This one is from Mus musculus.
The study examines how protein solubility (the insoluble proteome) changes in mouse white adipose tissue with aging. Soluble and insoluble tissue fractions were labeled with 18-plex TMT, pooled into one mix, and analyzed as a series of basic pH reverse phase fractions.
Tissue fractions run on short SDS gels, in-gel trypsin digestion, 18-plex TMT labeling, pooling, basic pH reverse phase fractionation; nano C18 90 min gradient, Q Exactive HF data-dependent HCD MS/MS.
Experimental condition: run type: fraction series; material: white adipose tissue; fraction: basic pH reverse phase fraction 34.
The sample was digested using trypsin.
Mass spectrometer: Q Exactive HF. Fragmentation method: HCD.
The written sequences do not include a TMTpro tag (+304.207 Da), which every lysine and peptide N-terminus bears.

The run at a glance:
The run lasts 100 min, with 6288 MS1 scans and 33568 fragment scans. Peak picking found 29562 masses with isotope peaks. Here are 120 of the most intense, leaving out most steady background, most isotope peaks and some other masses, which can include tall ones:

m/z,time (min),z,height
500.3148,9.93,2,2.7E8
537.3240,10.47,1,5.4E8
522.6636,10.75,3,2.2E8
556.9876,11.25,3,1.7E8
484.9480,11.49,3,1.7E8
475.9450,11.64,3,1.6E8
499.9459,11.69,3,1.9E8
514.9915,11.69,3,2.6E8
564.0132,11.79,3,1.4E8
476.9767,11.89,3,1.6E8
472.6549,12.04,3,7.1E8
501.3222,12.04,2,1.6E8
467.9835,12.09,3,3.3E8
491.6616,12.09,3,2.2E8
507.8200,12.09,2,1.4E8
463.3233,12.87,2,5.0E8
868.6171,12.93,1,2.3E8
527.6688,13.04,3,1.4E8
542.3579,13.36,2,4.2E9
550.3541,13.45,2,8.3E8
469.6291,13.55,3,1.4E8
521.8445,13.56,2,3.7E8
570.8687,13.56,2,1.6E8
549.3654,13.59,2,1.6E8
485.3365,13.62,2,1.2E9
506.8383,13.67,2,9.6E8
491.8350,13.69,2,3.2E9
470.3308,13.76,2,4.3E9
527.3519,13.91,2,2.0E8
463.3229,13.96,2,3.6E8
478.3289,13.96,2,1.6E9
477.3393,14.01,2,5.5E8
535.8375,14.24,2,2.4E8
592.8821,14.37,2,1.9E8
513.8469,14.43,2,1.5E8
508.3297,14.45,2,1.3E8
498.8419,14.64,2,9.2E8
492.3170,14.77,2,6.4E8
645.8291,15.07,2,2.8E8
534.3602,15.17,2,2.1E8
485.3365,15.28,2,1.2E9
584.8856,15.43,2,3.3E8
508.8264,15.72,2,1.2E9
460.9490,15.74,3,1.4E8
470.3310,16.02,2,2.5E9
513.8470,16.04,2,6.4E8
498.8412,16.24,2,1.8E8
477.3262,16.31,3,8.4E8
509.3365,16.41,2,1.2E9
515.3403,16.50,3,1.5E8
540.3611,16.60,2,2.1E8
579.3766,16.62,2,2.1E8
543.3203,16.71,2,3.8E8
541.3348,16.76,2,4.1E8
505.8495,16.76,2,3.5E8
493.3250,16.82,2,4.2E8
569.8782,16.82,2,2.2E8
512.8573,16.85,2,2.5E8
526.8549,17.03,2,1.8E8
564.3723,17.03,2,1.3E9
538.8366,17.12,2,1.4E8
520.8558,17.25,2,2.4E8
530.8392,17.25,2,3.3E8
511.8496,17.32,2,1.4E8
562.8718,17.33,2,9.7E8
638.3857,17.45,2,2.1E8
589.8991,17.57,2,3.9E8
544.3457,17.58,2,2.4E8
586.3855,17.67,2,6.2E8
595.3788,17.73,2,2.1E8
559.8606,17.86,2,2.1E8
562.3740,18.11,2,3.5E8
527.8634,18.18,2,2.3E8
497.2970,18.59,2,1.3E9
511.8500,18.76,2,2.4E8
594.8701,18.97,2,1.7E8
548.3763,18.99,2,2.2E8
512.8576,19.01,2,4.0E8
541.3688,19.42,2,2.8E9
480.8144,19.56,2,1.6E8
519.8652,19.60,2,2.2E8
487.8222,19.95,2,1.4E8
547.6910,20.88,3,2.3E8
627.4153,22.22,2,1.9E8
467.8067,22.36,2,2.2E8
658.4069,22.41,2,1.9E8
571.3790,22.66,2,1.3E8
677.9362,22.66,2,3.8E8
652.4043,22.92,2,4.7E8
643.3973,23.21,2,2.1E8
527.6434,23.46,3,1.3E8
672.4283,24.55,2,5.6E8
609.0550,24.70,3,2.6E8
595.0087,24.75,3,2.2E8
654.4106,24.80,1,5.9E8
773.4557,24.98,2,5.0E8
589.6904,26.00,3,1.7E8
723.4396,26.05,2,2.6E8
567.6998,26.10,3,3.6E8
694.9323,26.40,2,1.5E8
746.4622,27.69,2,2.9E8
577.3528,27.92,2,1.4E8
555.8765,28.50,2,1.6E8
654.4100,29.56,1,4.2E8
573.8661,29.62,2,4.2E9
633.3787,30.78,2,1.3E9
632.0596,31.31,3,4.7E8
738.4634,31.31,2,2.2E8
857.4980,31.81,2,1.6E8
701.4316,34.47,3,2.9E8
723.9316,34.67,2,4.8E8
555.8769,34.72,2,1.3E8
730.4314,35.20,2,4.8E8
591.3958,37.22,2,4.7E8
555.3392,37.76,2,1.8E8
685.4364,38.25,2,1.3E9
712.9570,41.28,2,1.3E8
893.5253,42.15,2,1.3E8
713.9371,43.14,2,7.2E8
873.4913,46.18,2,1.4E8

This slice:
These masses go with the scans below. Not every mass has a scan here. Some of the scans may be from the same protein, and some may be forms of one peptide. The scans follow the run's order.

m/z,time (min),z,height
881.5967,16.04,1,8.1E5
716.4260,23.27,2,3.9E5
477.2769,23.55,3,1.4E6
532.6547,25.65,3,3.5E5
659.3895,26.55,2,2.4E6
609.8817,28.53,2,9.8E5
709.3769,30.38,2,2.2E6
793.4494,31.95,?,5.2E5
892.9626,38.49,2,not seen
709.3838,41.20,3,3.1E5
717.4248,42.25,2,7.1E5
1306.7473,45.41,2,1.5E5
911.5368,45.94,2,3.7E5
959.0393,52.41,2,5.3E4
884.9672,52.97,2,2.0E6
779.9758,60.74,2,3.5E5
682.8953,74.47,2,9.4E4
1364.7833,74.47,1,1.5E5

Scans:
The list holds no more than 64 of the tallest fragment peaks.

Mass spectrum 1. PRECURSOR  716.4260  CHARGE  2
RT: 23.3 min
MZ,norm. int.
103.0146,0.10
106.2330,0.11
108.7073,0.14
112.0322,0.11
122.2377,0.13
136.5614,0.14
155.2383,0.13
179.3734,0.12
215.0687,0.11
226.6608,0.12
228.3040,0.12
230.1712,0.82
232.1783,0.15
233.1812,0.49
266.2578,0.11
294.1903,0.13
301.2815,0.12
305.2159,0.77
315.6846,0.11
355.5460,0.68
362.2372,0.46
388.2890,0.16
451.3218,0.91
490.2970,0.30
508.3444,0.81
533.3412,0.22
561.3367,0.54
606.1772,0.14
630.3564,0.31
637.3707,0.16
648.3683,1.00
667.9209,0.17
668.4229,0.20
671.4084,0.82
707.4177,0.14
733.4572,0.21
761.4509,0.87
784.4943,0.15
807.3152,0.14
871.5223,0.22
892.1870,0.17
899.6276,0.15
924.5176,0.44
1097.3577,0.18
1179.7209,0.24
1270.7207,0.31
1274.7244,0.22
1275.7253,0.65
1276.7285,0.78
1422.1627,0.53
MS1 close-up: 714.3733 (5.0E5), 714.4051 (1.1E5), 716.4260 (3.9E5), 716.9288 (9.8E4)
Marked peaks: 451.3218 -> y1 +K, 508.3444 -> y2 +G, 671.4084 -> y3 +Y, 784.4943 -> y4 +L, 871.5223 -> y5 +S, 362.2372 -> b1 +G, 490.2970 -> b2 +Q, 561.3367 -> b3 +A, 648.3683 -> b4 +S, 761.4509 -> b5 +L, 924.5176 -> b6 +Y, 630.3564 -> b4-H2O, 533.3412 -> a3, 733.4572 -> a5, 707.4177 -> precursor-H2O++, 305.2159 -> whole tag
Candidate: GQASLYGK
Confidence in the match: 0.90

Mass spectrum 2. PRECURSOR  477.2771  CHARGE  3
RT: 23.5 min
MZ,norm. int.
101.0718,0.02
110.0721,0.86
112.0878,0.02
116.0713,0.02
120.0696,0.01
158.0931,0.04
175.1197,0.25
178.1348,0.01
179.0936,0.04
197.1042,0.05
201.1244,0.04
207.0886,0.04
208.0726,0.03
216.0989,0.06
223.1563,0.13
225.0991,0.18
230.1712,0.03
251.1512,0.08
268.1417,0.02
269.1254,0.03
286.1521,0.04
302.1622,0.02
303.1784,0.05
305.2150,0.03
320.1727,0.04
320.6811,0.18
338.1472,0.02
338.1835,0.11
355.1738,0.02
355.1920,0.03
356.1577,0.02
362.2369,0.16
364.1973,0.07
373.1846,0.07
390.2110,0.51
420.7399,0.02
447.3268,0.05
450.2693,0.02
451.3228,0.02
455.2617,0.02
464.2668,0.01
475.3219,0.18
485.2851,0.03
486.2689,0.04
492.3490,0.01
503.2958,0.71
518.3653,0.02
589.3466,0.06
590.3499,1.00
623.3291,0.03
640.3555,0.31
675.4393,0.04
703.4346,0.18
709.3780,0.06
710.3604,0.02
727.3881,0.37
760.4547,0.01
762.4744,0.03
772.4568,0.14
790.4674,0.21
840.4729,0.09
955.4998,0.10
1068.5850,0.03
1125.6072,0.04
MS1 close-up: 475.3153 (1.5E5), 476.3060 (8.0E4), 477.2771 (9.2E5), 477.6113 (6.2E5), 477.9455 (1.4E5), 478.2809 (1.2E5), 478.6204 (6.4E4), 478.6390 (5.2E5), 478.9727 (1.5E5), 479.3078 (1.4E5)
Marked peaks: 175.1197 -> y1 +R, 303.1784 -> y2 +Q, 390.2110 -> y3 +S, 503.2958 -> y4 +I, 640.3555 -> y5 +H, 320.6811 -> y5++, 727.3881 -> y6 +S, 364.1973 -> y6++, 840.4729 -> y7 +I, 420.7399 -> y7++, 955.4998 -> y8 +D, 1068.5850 -> y9 +L, 362.2369 -> b1 +G, 475.3219 -> b2 +L, 590.3499 -> b3 +D, 703.4346 -> b4 +I, 790.4674 -> b5 +S, 464.2668 -> b6++ +H, 158.0931 -> y1-NH3, 286.1521 -> y2-NH3, 373.1846 -> y3-NH3, 485.2851 -> y4-H2O, 486.2689 -> y4-NH3, 623.3291 -> y5-NH3, 709.3780 -> y6-H2O, 710.3604 -> y6-NH3, 355.1920 -> y6-H2O++, 772.4568 -> b5-H2O, 455.2617 -> b6-H2O++, 447.3268 -> a2, 675.4393 -> a4, 762.4744 -> a5, 197.1042 -> SH-CO internal, 201.1244 -> IS internal, 207.0886 -> SH-H2O internal, 216.0989 -> SQ internal, 223.1563 -> HI-CO internal, 225.0991 -> SH internal, 251.1512 -> HI internal, 320.1727 -> ISH-H2O internal, 338.1835 -> ISH internal, 101.0718 -> immonium Q, 110.0721 -> immonium H, 112.0878 -> immonium R-NH3, 305.2150 -> whole tag
Candidate: GLDISHISQR
Confidence in the match: 0.99

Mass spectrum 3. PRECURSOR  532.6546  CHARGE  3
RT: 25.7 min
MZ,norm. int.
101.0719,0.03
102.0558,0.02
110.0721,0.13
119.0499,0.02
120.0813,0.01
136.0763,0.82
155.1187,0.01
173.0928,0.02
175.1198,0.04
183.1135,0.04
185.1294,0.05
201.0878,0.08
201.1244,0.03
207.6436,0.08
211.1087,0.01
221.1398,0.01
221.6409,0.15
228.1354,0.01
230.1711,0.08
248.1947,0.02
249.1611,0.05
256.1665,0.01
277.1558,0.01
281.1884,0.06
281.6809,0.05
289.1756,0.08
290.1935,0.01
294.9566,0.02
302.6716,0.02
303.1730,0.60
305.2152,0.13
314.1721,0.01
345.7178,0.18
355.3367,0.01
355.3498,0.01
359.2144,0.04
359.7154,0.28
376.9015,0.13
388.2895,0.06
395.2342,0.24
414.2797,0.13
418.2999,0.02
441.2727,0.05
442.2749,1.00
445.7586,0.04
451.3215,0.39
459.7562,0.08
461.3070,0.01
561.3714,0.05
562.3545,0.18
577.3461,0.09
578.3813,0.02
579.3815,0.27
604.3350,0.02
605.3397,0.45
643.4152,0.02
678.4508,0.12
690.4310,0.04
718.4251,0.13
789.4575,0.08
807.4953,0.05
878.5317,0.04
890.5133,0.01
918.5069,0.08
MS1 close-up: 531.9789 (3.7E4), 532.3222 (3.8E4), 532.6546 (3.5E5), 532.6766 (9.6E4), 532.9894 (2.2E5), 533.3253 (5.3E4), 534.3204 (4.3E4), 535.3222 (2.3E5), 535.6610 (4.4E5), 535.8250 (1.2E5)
Marked peaks: 451.3215 -> y1 +K, 579.3815 -> y2 +Q, 290.1935 -> y2++, 678.4508 -> y3 +V, 807.4953 -> y4 +E, 878.5317 -> y5 +A, 442.2749 -> b1 +H, 221.6409 -> b1++, 605.3397 -> b2 +Y, 303.1730 -> b2++, 718.4251 -> b3 +L, 359.7154 -> b3++, 789.4575 -> b4 +A, 395.2342 -> b4++, 918.5069 -> b5 +E, 459.7562 -> b5++, 561.3714 -> y2-H2O, 562.3545 -> y2-NH3, 281.6809 -> y2-NH3++, 414.2797 -> a1, 577.3461 -> a2, 690.4310 -> a3, 890.5133 -> a5, 173.0928 -> AE-CO internal, 185.1294 -> LA internal, 201.0878 -> AE internal, 228.1354 -> VQ internal, 249.1611 -> YL-CO internal, 277.1558 -> YL internal, 314.1721 -> LAE internal, 101.0719 -> immonium Q, 102.0558 -> immonium E, 110.0721 -> immonium H, 136.0763 -> immonium Y, 305.2152 -> whole tag
Candidate: HYLAEVQK
Confidence in the match: 0.99

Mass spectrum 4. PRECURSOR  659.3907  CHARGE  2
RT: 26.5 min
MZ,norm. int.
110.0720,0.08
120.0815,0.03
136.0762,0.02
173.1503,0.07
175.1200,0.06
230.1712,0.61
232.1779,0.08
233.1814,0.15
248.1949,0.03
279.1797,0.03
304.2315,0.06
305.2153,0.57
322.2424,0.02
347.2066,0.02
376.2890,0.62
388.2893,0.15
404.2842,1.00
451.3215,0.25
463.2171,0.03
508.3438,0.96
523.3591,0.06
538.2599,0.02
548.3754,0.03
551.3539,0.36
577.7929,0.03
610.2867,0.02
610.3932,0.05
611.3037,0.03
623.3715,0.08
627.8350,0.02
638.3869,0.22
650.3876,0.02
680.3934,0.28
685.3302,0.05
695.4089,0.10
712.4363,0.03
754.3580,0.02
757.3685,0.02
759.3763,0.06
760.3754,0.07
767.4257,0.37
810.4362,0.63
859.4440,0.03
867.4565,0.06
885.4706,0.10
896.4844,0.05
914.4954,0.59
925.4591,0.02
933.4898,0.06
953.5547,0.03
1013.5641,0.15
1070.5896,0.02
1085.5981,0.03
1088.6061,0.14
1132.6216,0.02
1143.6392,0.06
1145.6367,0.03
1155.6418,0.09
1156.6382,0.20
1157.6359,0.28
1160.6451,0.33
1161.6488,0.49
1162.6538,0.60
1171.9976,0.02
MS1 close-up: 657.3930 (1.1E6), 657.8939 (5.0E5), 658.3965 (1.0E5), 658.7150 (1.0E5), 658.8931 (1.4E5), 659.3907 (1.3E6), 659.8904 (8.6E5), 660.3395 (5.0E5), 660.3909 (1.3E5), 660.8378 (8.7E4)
Marked peaks: 451.3215 -> y1 +K, 508.3438 -> y2 +G, 623.3715 -> y3 +D, 680.3934 -> y4 +G, 767.4257 -> y5 +S, 914.4954 -> y6 +F, 404.2842 -> b1 +V, 551.3539 -> b2 +F, 638.3869 -> b3 +S, 695.4089 -> b4 +G, 810.4362 -> b5 +D, 867.4565 -> b6 +G, 896.4844 -> y6-H2O, 376.2890 -> a1, 523.3591 -> a2, 610.3932 -> a3, 650.3876 -> precursor-H2O++, 120.0815 -> immonium F, 305.2153 -> whole tag
Candidate: VFSGDGK
Confidence in the match: 0.99

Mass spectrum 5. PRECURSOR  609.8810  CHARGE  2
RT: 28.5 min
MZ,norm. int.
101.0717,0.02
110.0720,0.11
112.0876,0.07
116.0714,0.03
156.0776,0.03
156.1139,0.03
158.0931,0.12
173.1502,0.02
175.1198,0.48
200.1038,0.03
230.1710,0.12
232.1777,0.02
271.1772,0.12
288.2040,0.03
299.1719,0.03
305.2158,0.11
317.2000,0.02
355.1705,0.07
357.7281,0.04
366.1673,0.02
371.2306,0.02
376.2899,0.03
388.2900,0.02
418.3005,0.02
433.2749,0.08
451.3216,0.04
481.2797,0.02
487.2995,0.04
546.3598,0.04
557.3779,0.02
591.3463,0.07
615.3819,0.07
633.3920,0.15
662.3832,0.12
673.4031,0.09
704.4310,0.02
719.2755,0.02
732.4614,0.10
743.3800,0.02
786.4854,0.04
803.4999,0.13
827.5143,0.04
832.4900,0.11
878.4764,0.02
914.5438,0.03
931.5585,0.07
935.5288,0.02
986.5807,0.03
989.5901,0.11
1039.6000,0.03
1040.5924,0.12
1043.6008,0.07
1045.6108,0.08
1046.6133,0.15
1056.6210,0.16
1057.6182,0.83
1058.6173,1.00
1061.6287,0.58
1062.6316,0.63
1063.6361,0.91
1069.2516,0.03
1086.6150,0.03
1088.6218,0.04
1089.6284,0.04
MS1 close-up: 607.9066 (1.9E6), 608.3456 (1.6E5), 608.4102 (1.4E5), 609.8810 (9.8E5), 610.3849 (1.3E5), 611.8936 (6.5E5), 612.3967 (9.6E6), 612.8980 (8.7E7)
Marked peaks: 175.1198 -> y1 +R, 288.2040 -> y2 +L, 487.2995 -> y4 +AQ, 673.4031 -> y6 +SV, 786.4854 -> y7 +L, 433.2749 -> b1 +Q, 546.3598 -> b2 +L, 633.3920 -> b3 +S, 732.4614 -> b4 +V, 803.4999 -> b5 +A, 931.5585 -> b6 +Q, 158.0931 -> y1-NH3, 271.1772 -> y2-NH3, 615.3819 -> b3-H2O, 299.1719 -> VAQ internal, 371.2306 -> LSVA internal, 101.0717 -> immonium Q, 112.0876 -> immonium R-NH3, 305.2158 -> whole tag
Candidate: QLSVAQLR
Confidence in the match: 0.99

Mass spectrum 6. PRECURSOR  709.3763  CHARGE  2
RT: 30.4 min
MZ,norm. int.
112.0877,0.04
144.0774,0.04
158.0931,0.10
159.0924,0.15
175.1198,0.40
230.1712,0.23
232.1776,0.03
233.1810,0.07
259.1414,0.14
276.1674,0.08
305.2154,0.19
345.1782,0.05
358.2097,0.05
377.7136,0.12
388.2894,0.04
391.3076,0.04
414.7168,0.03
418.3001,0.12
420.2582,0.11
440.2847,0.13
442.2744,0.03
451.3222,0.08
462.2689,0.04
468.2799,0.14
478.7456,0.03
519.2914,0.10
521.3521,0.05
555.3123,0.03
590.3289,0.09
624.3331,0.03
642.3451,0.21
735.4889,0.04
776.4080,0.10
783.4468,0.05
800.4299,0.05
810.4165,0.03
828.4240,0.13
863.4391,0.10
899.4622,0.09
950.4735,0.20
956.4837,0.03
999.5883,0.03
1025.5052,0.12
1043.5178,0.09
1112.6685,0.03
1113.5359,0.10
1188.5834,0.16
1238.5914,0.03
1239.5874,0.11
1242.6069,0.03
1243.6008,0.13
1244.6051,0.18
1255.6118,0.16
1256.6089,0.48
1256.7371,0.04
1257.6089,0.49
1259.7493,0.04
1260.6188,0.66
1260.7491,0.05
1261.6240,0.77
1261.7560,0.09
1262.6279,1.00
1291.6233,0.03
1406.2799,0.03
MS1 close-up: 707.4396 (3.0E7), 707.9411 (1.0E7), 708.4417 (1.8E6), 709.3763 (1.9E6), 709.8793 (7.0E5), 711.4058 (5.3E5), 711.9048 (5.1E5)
Marked peaks: 175.1198 -> y1 +R, 276.1674 -> y2 +T, 462.2689 -> y4 +SV, 519.2914 -> y5 +G, 590.3289 -> y6 +A, 776.4080 -> y7 +W, 863.4391 -> y8 +S, 950.4735 -> y9 +S, 468.2799 -> b1 +Y, 555.3123 -> b2 +S, 642.3451 -> b3 +S, 828.4240 -> b4 +W, 899.4622 -> b5 +A, 956.4837 -> b6 +G, 1043.5178 -> b7 +S, 158.0931 -> y1-NH3, 259.1414 -> y2-NH3, 358.2097 -> y3-NH3, 624.3331 -> b3-H2O, 810.4165 -> b4-H2O, 1025.5052 -> b7-H2O, 440.2847 -> a1, 800.4299 -> a4, 345.1782 -> GSVT internal, 112.0877 -> immonium R-NH3, 159.0924 -> immonium W, 305.2154 -> whole tag
Candidate: YSSWAGSVTR
Confidence in the match: 0.99

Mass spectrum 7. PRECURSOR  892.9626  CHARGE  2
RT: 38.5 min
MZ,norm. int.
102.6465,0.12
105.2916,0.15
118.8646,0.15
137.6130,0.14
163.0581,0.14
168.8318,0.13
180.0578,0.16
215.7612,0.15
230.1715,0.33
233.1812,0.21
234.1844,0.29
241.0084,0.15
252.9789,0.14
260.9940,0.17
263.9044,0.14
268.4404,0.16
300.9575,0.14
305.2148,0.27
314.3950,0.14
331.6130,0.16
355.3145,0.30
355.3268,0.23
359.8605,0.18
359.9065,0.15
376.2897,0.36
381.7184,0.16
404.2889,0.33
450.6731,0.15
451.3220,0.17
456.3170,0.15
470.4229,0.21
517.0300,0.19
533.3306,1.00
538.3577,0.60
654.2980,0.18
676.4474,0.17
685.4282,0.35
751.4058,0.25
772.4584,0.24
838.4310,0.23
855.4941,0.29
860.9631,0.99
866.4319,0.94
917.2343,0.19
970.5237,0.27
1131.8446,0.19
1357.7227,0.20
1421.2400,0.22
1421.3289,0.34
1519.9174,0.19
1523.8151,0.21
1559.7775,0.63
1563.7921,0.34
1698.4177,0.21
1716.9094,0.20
Marked peaks: 451.3220 -> y1 +K, 538.3577 -> y2 +S, 685.4282 -> y3 +F, 772.4584 -> y4 +S, 404.2889 -> b1 +V, 533.3306 -> b2 +E, 751.4058 -> b4 +MS, 866.4319 -> b5 +D, 855.4941 -> y5-CH4SO, 970.5237 -> y6-CH4SO, 376.2897 -> a1, 860.9631 -> precursor-CH4SO++, 305.2148 -> whole tag
Candidate: VEMSDM(+15.99)SFSK
Confidence in the match: 0.99

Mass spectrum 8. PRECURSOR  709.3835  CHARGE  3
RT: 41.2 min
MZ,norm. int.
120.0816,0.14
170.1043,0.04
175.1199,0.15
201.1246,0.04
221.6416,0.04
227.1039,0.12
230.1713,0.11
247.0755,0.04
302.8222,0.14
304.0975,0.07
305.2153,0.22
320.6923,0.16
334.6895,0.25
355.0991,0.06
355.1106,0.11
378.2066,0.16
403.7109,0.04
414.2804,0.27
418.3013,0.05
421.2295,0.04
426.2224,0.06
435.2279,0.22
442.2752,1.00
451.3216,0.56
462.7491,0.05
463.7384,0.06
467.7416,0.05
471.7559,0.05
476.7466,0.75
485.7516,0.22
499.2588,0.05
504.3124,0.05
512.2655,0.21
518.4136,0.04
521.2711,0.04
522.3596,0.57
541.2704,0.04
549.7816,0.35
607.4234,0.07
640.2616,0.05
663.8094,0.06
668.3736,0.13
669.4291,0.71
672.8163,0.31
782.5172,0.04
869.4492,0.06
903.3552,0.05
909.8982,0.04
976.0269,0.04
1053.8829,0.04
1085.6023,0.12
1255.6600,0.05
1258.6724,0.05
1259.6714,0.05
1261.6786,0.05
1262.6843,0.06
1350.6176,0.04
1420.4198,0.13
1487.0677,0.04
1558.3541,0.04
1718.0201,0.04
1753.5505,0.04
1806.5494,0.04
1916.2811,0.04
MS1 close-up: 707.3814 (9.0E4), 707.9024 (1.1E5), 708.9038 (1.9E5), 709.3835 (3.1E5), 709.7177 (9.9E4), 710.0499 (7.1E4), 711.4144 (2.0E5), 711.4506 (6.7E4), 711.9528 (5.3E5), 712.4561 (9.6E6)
Marked peaks: 451.3216 -> y1 +K, 522.3596 -> y2 +A, 669.4291 -> y3 +F, 782.5172 -> y4 +I, 1085.6023 -> y7 +GMD, 442.2752 -> b1 +H, 221.6416 -> b1++, 668.3736 -> b3 +PE, 334.6895 -> b3++, 378.2066 -> b4++ +S, 869.4492 -> b5 +N, 435.2279 -> b5++, 485.7516 -> b6++ +T, 521.2711 -> b7++ +A, 549.7816 -> b8++ +G, 672.8163 -> b10++ +MD, 426.2224 -> b5-H2O++, 476.7466 -> b6-H2O++, 512.2655 -> b7-H2O++, 541.2704 -> b8-NH3++, 663.8094 -> b10-H2O++, 414.2804 -> a1, 227.1039 -> PE internal, 247.0755 -> MD internal, 304.0975 -> GMD internal, 120.0816 -> immonium F, 305.2153 -> whole tag
Candidate: HPESNTAGMDIFAK
Confidence in the match: 0.99

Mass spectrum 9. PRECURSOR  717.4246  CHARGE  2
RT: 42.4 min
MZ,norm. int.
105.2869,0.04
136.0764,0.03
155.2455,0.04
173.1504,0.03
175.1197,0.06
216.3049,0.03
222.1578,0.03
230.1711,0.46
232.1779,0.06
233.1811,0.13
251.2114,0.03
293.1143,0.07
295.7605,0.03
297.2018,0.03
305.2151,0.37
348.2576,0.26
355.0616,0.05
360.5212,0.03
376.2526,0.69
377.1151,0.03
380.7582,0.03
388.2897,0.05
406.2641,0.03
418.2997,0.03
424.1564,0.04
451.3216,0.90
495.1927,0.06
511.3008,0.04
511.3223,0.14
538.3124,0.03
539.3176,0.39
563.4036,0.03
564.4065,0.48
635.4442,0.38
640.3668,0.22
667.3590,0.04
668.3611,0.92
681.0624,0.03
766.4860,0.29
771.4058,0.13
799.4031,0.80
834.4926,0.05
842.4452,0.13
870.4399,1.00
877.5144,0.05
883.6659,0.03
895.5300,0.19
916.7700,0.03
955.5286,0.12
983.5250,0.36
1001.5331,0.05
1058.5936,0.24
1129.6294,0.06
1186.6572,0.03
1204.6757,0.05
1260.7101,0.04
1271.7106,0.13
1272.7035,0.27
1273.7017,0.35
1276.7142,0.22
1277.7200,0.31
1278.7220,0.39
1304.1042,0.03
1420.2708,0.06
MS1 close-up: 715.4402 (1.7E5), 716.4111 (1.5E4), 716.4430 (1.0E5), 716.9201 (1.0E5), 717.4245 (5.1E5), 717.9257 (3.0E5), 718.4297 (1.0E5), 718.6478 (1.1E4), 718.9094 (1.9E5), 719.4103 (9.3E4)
Marked peaks: 451.3216 -> y1 +K, 564.4065 -> y2 +L, 635.4442 -> y3 +A, 766.4860 -> y4 +M, 895.5300 -> y5 +E, 1058.5936 -> y6 +Y, 376.2526 -> b1 +A, 539.3176 -> b2 +Y, 668.3611 -> b3 +E, 799.4031 -> b4 +M, 870.4399 -> b5 +A, 983.5250 -> b6 +L, 877.5144 -> y5-H2O, 348.2576 -> a1, 511.3223 -> a2, 640.3668 -> a3, 771.4058 -> a4, 842.4452 -> a5, 955.5286 -> a6, 293.1143 -> YE internal, 424.1564 -> YEM internal, 495.1927 -> YEMA internal, 136.0764 -> immonium Y, 305.2151 -> whole tag
Candidate: AYEMALK
Confidence in the match: 0.99

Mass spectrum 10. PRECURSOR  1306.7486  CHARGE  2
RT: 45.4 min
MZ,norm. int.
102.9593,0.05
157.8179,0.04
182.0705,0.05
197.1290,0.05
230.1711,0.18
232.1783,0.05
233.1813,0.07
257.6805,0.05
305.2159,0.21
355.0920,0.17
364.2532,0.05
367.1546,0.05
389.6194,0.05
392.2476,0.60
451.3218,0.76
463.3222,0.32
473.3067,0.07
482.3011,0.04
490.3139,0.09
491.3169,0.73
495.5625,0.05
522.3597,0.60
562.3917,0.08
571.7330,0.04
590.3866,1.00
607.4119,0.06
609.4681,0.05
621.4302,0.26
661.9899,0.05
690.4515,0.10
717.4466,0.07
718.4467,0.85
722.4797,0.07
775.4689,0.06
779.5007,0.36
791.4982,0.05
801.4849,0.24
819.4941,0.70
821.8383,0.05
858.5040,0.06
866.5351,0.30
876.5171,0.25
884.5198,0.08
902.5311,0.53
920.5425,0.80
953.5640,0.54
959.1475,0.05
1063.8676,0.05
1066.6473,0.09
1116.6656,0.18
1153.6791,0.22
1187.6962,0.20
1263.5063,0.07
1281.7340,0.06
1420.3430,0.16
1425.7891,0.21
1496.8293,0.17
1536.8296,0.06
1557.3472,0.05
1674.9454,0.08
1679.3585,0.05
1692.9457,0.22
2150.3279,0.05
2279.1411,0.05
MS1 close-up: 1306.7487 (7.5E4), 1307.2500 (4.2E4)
Marked peaks: 451.3218 -> y1 +K, 522.3597 -> y2 +A, 621.4302 -> y3 +V, 722.4797 -> y4 +T, 779.5007 -> y5 +G, 866.5351 -> y6 +S, 953.5640 -> y7 +S, 1066.6473 -> y8 +L, 1153.6791 -> y9 +S, 1281.7340 -> y10 +Q, 1425.7891 -> y12 +GS, 1496.8293 -> y13 +A, 1692.9457 -> y15 +PV, 392.2476 -> b1 +S, 491.3169 -> b2 +V, 590.3866 -> b3 +V, 718.4467 -> b4 +Q, 819.4941 -> b5 +T, 920.5425 -> b6 +T, 1116.6656 -> b8 +PV, 1187.6962 -> b9 +A, 1674.9454 -> y15-H2O, 473.3067 -> b2-H2O, 801.4849 -> b5-H2O, 902.5311 -> b6-H2O, 364.2532 -> a1, 463.3222 -> a2, 562.3917 -> a3, 690.4515 -> a4, 791.4982 -> a5, 197.1290 -> PV internal, 305.2159 -> whole tag
Candidate: SVVQTTPVAGSQSLSSGTVAK
Confidence in the match: 0.99

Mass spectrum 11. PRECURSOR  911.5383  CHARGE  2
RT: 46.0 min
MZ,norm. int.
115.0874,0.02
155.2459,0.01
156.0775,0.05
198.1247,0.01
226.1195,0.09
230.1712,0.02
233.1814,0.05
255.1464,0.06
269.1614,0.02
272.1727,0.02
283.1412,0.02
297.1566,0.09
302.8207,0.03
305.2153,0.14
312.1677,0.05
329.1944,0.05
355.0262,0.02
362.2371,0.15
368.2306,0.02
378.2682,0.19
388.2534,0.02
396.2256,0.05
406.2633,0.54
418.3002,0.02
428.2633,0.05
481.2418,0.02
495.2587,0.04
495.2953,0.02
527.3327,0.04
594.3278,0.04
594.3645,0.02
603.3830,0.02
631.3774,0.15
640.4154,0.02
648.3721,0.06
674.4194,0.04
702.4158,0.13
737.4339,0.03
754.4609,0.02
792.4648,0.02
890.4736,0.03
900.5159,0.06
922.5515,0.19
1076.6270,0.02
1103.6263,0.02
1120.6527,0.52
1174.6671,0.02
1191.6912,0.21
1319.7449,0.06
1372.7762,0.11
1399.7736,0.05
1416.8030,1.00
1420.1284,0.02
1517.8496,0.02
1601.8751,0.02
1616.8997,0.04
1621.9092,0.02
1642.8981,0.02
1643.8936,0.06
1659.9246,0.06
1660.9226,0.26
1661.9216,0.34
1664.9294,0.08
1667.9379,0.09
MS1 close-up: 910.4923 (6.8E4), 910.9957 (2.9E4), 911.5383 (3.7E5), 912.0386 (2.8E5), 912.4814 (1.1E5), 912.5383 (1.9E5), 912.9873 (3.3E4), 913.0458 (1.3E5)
Marked peaks: 272.1727 -> y2 +PR, 329.1944 -> y3 +G, 428.2633 -> y4 +V, 527.3327 -> y5 +V, 640.4154 -> y6 +L, 754.4609 -> y7 +N, 922.5515 -> y9 +PA, 1120.6527 -> y11 +PT, 1191.6912 -> y12 +A, 1319.7449 -> y13 +Q, 1416.8030 -> y14 +P, 406.2633 -> b1 +T, 631.3774 -> b3 +PQ, 702.4158 -> b4 +A, 900.5159 -> b6 +PT, 255.1464 -> y2-NH3, 312.1677 -> y3-NH3, 737.4339 -> y7-NH3, 1103.6263 -> y11-NH3, 1174.6671 -> y12-NH3, 1399.7736 -> y14-NH3, 378.2682 -> a1, 603.3830 -> a3, 674.4194 -> a4, 198.1247 -> PQ-CO internal, 226.1195 -> PQ internal, 283.1412 -> PAN internal, 297.1566 -> PQA internal, 396.2256 -> PANL internal, 481.2418 -> PTPAN internal, 495.2587 -> PQAPT internal, 495.2953 -> PANLV internal, 594.3278 -> PTPANL internal, 594.3645 -> PANLVV internal, 305.2153 -> whole tag
Candidate: TPQAPTPANLVVGPR
Confidence in the match: 0.99

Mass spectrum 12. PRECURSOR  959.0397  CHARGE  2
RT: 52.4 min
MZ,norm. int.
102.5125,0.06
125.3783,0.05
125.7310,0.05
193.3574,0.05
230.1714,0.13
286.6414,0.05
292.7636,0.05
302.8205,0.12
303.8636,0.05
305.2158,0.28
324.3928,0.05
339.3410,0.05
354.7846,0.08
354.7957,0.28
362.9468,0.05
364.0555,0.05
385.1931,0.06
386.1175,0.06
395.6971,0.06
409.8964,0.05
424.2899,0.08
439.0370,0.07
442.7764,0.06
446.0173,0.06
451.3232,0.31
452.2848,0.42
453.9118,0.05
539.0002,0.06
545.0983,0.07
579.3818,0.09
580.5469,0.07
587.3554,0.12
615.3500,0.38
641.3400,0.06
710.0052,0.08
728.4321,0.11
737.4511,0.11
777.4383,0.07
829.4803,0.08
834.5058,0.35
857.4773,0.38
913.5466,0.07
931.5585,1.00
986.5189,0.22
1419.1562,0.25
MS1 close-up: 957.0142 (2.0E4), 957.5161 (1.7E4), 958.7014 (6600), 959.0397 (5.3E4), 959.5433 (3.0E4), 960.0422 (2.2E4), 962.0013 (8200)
Marked peaks: 451.3232 -> y1 +K, 579.3818 -> y2 +Q, 737.4511 -> y4 +GT, 834.5058 -> y5 +P, 931.5585 -> y6 +P, 452.2848 -> b1 +F, 615.3500 -> b2 +Y, 728.4321 -> b3 +I, 857.4773 -> b4 +E, 986.5189 -> b5 +E, 913.5466 -> y6-H2O, 424.2899 -> a1, 587.3554 -> a2, 829.4803 -> a4, 305.2158 -> whole tag
Candidate: FYIEEPPGTQK
Confidence in the match: 0.99

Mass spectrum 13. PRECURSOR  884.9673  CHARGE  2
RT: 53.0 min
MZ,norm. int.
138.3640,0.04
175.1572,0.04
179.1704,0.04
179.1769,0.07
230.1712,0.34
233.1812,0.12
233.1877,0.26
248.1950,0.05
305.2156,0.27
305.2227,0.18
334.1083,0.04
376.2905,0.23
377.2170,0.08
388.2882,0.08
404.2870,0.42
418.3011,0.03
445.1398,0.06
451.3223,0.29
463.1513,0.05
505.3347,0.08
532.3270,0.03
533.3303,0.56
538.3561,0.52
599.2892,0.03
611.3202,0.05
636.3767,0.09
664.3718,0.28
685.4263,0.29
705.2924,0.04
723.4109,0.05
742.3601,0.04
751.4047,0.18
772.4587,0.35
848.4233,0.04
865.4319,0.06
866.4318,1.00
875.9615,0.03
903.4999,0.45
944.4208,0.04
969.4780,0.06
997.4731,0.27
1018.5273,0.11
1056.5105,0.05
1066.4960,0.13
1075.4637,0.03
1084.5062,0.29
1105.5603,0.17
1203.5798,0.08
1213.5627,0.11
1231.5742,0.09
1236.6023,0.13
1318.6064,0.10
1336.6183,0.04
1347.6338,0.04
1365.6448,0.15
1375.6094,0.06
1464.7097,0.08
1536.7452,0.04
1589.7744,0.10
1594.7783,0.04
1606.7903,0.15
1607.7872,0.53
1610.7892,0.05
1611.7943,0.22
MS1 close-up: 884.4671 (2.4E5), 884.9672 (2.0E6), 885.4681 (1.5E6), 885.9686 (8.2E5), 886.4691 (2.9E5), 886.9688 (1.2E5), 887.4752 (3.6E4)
Compared with scan 7, the neutral mass is about 15.99 Da lighter. Shared peaks include scan 7's b1, b2, b4, b5, y1, y2, y3 and y4.
Marked peaks: 451.3223 -> y1 +K, 538.3561 -> y2 +S, 685.4263 -> y3 +F, 772.4587 -> y4 +S, 903.4999 -> y5 +M, 1018.5273 -> y6 +D, 1105.5603 -> y7 +S, 1236.6023 -> y8 +M, 1365.6448 -> y9 +E, 404.2870 -> b1 +V, 533.3303 -> b2 +E, 664.3718 -> b3 +M, 751.4047 -> b4 +S, 866.4318 -> b5 +D, 997.4731 -> b6 +M, 1084.5062 -> b7 +S, 1231.5742 -> b8 +F, 1318.6064 -> b9 +S, 1347.6338 -> y9-H2O, 848.4233 -> b5-H2O, 1066.4960 -> b7-H2O, 1213.5627 -> b8-H2O, 376.2905 -> a1, 505.3347 -> a2, 636.3767 -> a3, 723.4109 -> a4, 969.4780 -> a6, 1056.5105 -> a7, 1203.5798 -> a8, 875.9615 -> precursor-H2O++, 334.1083 -> MSD internal, 463.1513 -> EMSD internal, 305.2156 -> whole tag
Candidate: VEMSDMSFSK
Confidence in the match: 0.99

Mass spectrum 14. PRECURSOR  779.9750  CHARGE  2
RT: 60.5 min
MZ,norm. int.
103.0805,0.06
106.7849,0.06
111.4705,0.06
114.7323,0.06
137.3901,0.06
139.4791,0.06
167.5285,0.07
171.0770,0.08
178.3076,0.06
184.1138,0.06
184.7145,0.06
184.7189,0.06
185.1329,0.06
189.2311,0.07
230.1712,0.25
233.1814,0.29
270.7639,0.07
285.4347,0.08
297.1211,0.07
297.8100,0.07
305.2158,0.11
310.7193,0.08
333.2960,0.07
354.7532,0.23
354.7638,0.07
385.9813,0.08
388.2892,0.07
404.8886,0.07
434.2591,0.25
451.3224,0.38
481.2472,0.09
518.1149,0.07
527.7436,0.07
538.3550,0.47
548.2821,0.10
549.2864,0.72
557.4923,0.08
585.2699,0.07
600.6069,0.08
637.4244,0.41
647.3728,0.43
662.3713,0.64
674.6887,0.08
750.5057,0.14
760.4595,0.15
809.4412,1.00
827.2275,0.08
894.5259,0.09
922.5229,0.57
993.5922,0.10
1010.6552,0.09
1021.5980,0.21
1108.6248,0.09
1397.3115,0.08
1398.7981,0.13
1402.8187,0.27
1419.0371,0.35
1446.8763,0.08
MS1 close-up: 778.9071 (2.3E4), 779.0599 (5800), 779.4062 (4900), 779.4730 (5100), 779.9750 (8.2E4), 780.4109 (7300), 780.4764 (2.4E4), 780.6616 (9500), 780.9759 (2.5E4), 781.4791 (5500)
Marked peaks: 451.3224 -> y1 +K, 538.3550 -> y2 +S, 637.4244 -> y3 +V, 750.5057 -> y4 +I, 1010.6552 -> y6 +LF, 434.2591 -> b1 +E, 549.2864 -> b2 +D, 662.3713 -> b3 +L, 809.4412 -> b4 +F, 922.5229 -> b5 +I, 1021.5980 -> b6 +V, 1108.6248 -> b7 +S, 894.5259 -> a5, 993.5922 -> a6, 305.2158 -> whole tag
Candidate: EDLFIVSK
Confidence in the match: 0.99

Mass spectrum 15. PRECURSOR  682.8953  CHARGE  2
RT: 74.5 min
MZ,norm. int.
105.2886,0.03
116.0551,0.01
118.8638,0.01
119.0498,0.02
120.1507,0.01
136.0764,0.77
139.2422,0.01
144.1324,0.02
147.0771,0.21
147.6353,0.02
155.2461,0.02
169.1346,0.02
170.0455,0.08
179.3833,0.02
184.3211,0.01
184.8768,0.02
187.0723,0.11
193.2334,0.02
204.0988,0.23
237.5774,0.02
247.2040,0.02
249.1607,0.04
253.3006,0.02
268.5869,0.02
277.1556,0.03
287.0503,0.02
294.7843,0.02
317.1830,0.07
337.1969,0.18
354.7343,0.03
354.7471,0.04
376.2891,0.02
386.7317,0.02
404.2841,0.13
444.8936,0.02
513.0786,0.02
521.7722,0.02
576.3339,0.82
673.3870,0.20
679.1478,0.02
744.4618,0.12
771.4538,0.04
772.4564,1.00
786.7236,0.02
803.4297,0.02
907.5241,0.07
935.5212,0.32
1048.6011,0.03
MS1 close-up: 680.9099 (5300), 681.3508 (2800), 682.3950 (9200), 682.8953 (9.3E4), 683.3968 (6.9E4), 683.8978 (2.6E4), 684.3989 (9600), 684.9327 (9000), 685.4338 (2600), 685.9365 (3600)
Marked peaks: 147.0771 -> y1 +Q, 204.0988 -> y2 +G, 317.1830 -> y3 +L, 404.2841 -> b1 +V, 576.3339 -> b3 +GD, 673.3870 -> b4 +P, 772.4564 -> b5 +V, 935.5212 -> b6 +Y, 1048.6011 -> b7 +L, 187.0723 -> y2-NH3, 376.2891 -> a1, 744.4618 -> a5, 907.5241 -> a6, 249.1607 -> YL-CO internal, 277.1556 -> YL internal, 136.0764 -> immonium Y
Candidate: VGDPVYLLGQ
Confidence in the match: 0.99

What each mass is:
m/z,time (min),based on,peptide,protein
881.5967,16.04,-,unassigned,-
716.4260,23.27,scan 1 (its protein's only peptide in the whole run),GQASLYGK,Smarcc1 (rests on one peptide)
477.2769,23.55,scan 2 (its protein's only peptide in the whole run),GLDISHISQR,Nup93 (rests on one peptide)
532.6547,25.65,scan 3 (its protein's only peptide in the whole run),HYLAEVQK,Chkb (rests on one peptide)
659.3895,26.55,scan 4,VFSGDGK,C7
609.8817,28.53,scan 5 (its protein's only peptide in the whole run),QLSVAQLR,Naalad2 (rests on one peptide)
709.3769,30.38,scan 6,YSSWAGSVTR,C7
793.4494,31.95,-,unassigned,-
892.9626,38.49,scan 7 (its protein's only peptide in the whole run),VEMSDM(+15.99)SFSK,B2m (rests on one peptide)
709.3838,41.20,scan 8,HPESNTAGMDIFAK,Clic4
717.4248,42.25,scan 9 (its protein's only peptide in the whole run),AYEMALK,Gltp (rests on one peptide)
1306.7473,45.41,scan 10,SVVQTTPVAGSQSLSSGTVAK,Srrm2
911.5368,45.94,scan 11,TPQAPTPANLVVGPR,Srrm2
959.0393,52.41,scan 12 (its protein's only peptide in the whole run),FYIEEPPGTQK,Xrn1 (rests on one peptide)
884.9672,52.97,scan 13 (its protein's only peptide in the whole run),VEMSDMSFSK,B2m (rests on one peptide)
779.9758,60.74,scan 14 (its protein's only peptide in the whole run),EDLFIVSK,Akr1b7 (or a close relative) (rests on one peptide)
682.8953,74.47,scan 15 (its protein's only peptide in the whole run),VGDPVYLLGQ,Mtarc1 (rests on one peptide)
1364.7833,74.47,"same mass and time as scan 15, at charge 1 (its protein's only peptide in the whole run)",VGDPVYLLGQ,Mtarc1 (rests on one peptide)

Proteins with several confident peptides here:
- Scans 4 and 6: 2 peptides of Complement component C7 (C7, D3YXF5). These scans cover residues 167-173 and 403-412 of its 845 residues.
- Scans 10 and 11: 2 peptides of Serine/arginine repetitive matrix protein 2 (Srrm2, Q8BTI8). These scans cover residues 2281-2295 and 2416-2436 of its 2703 residues.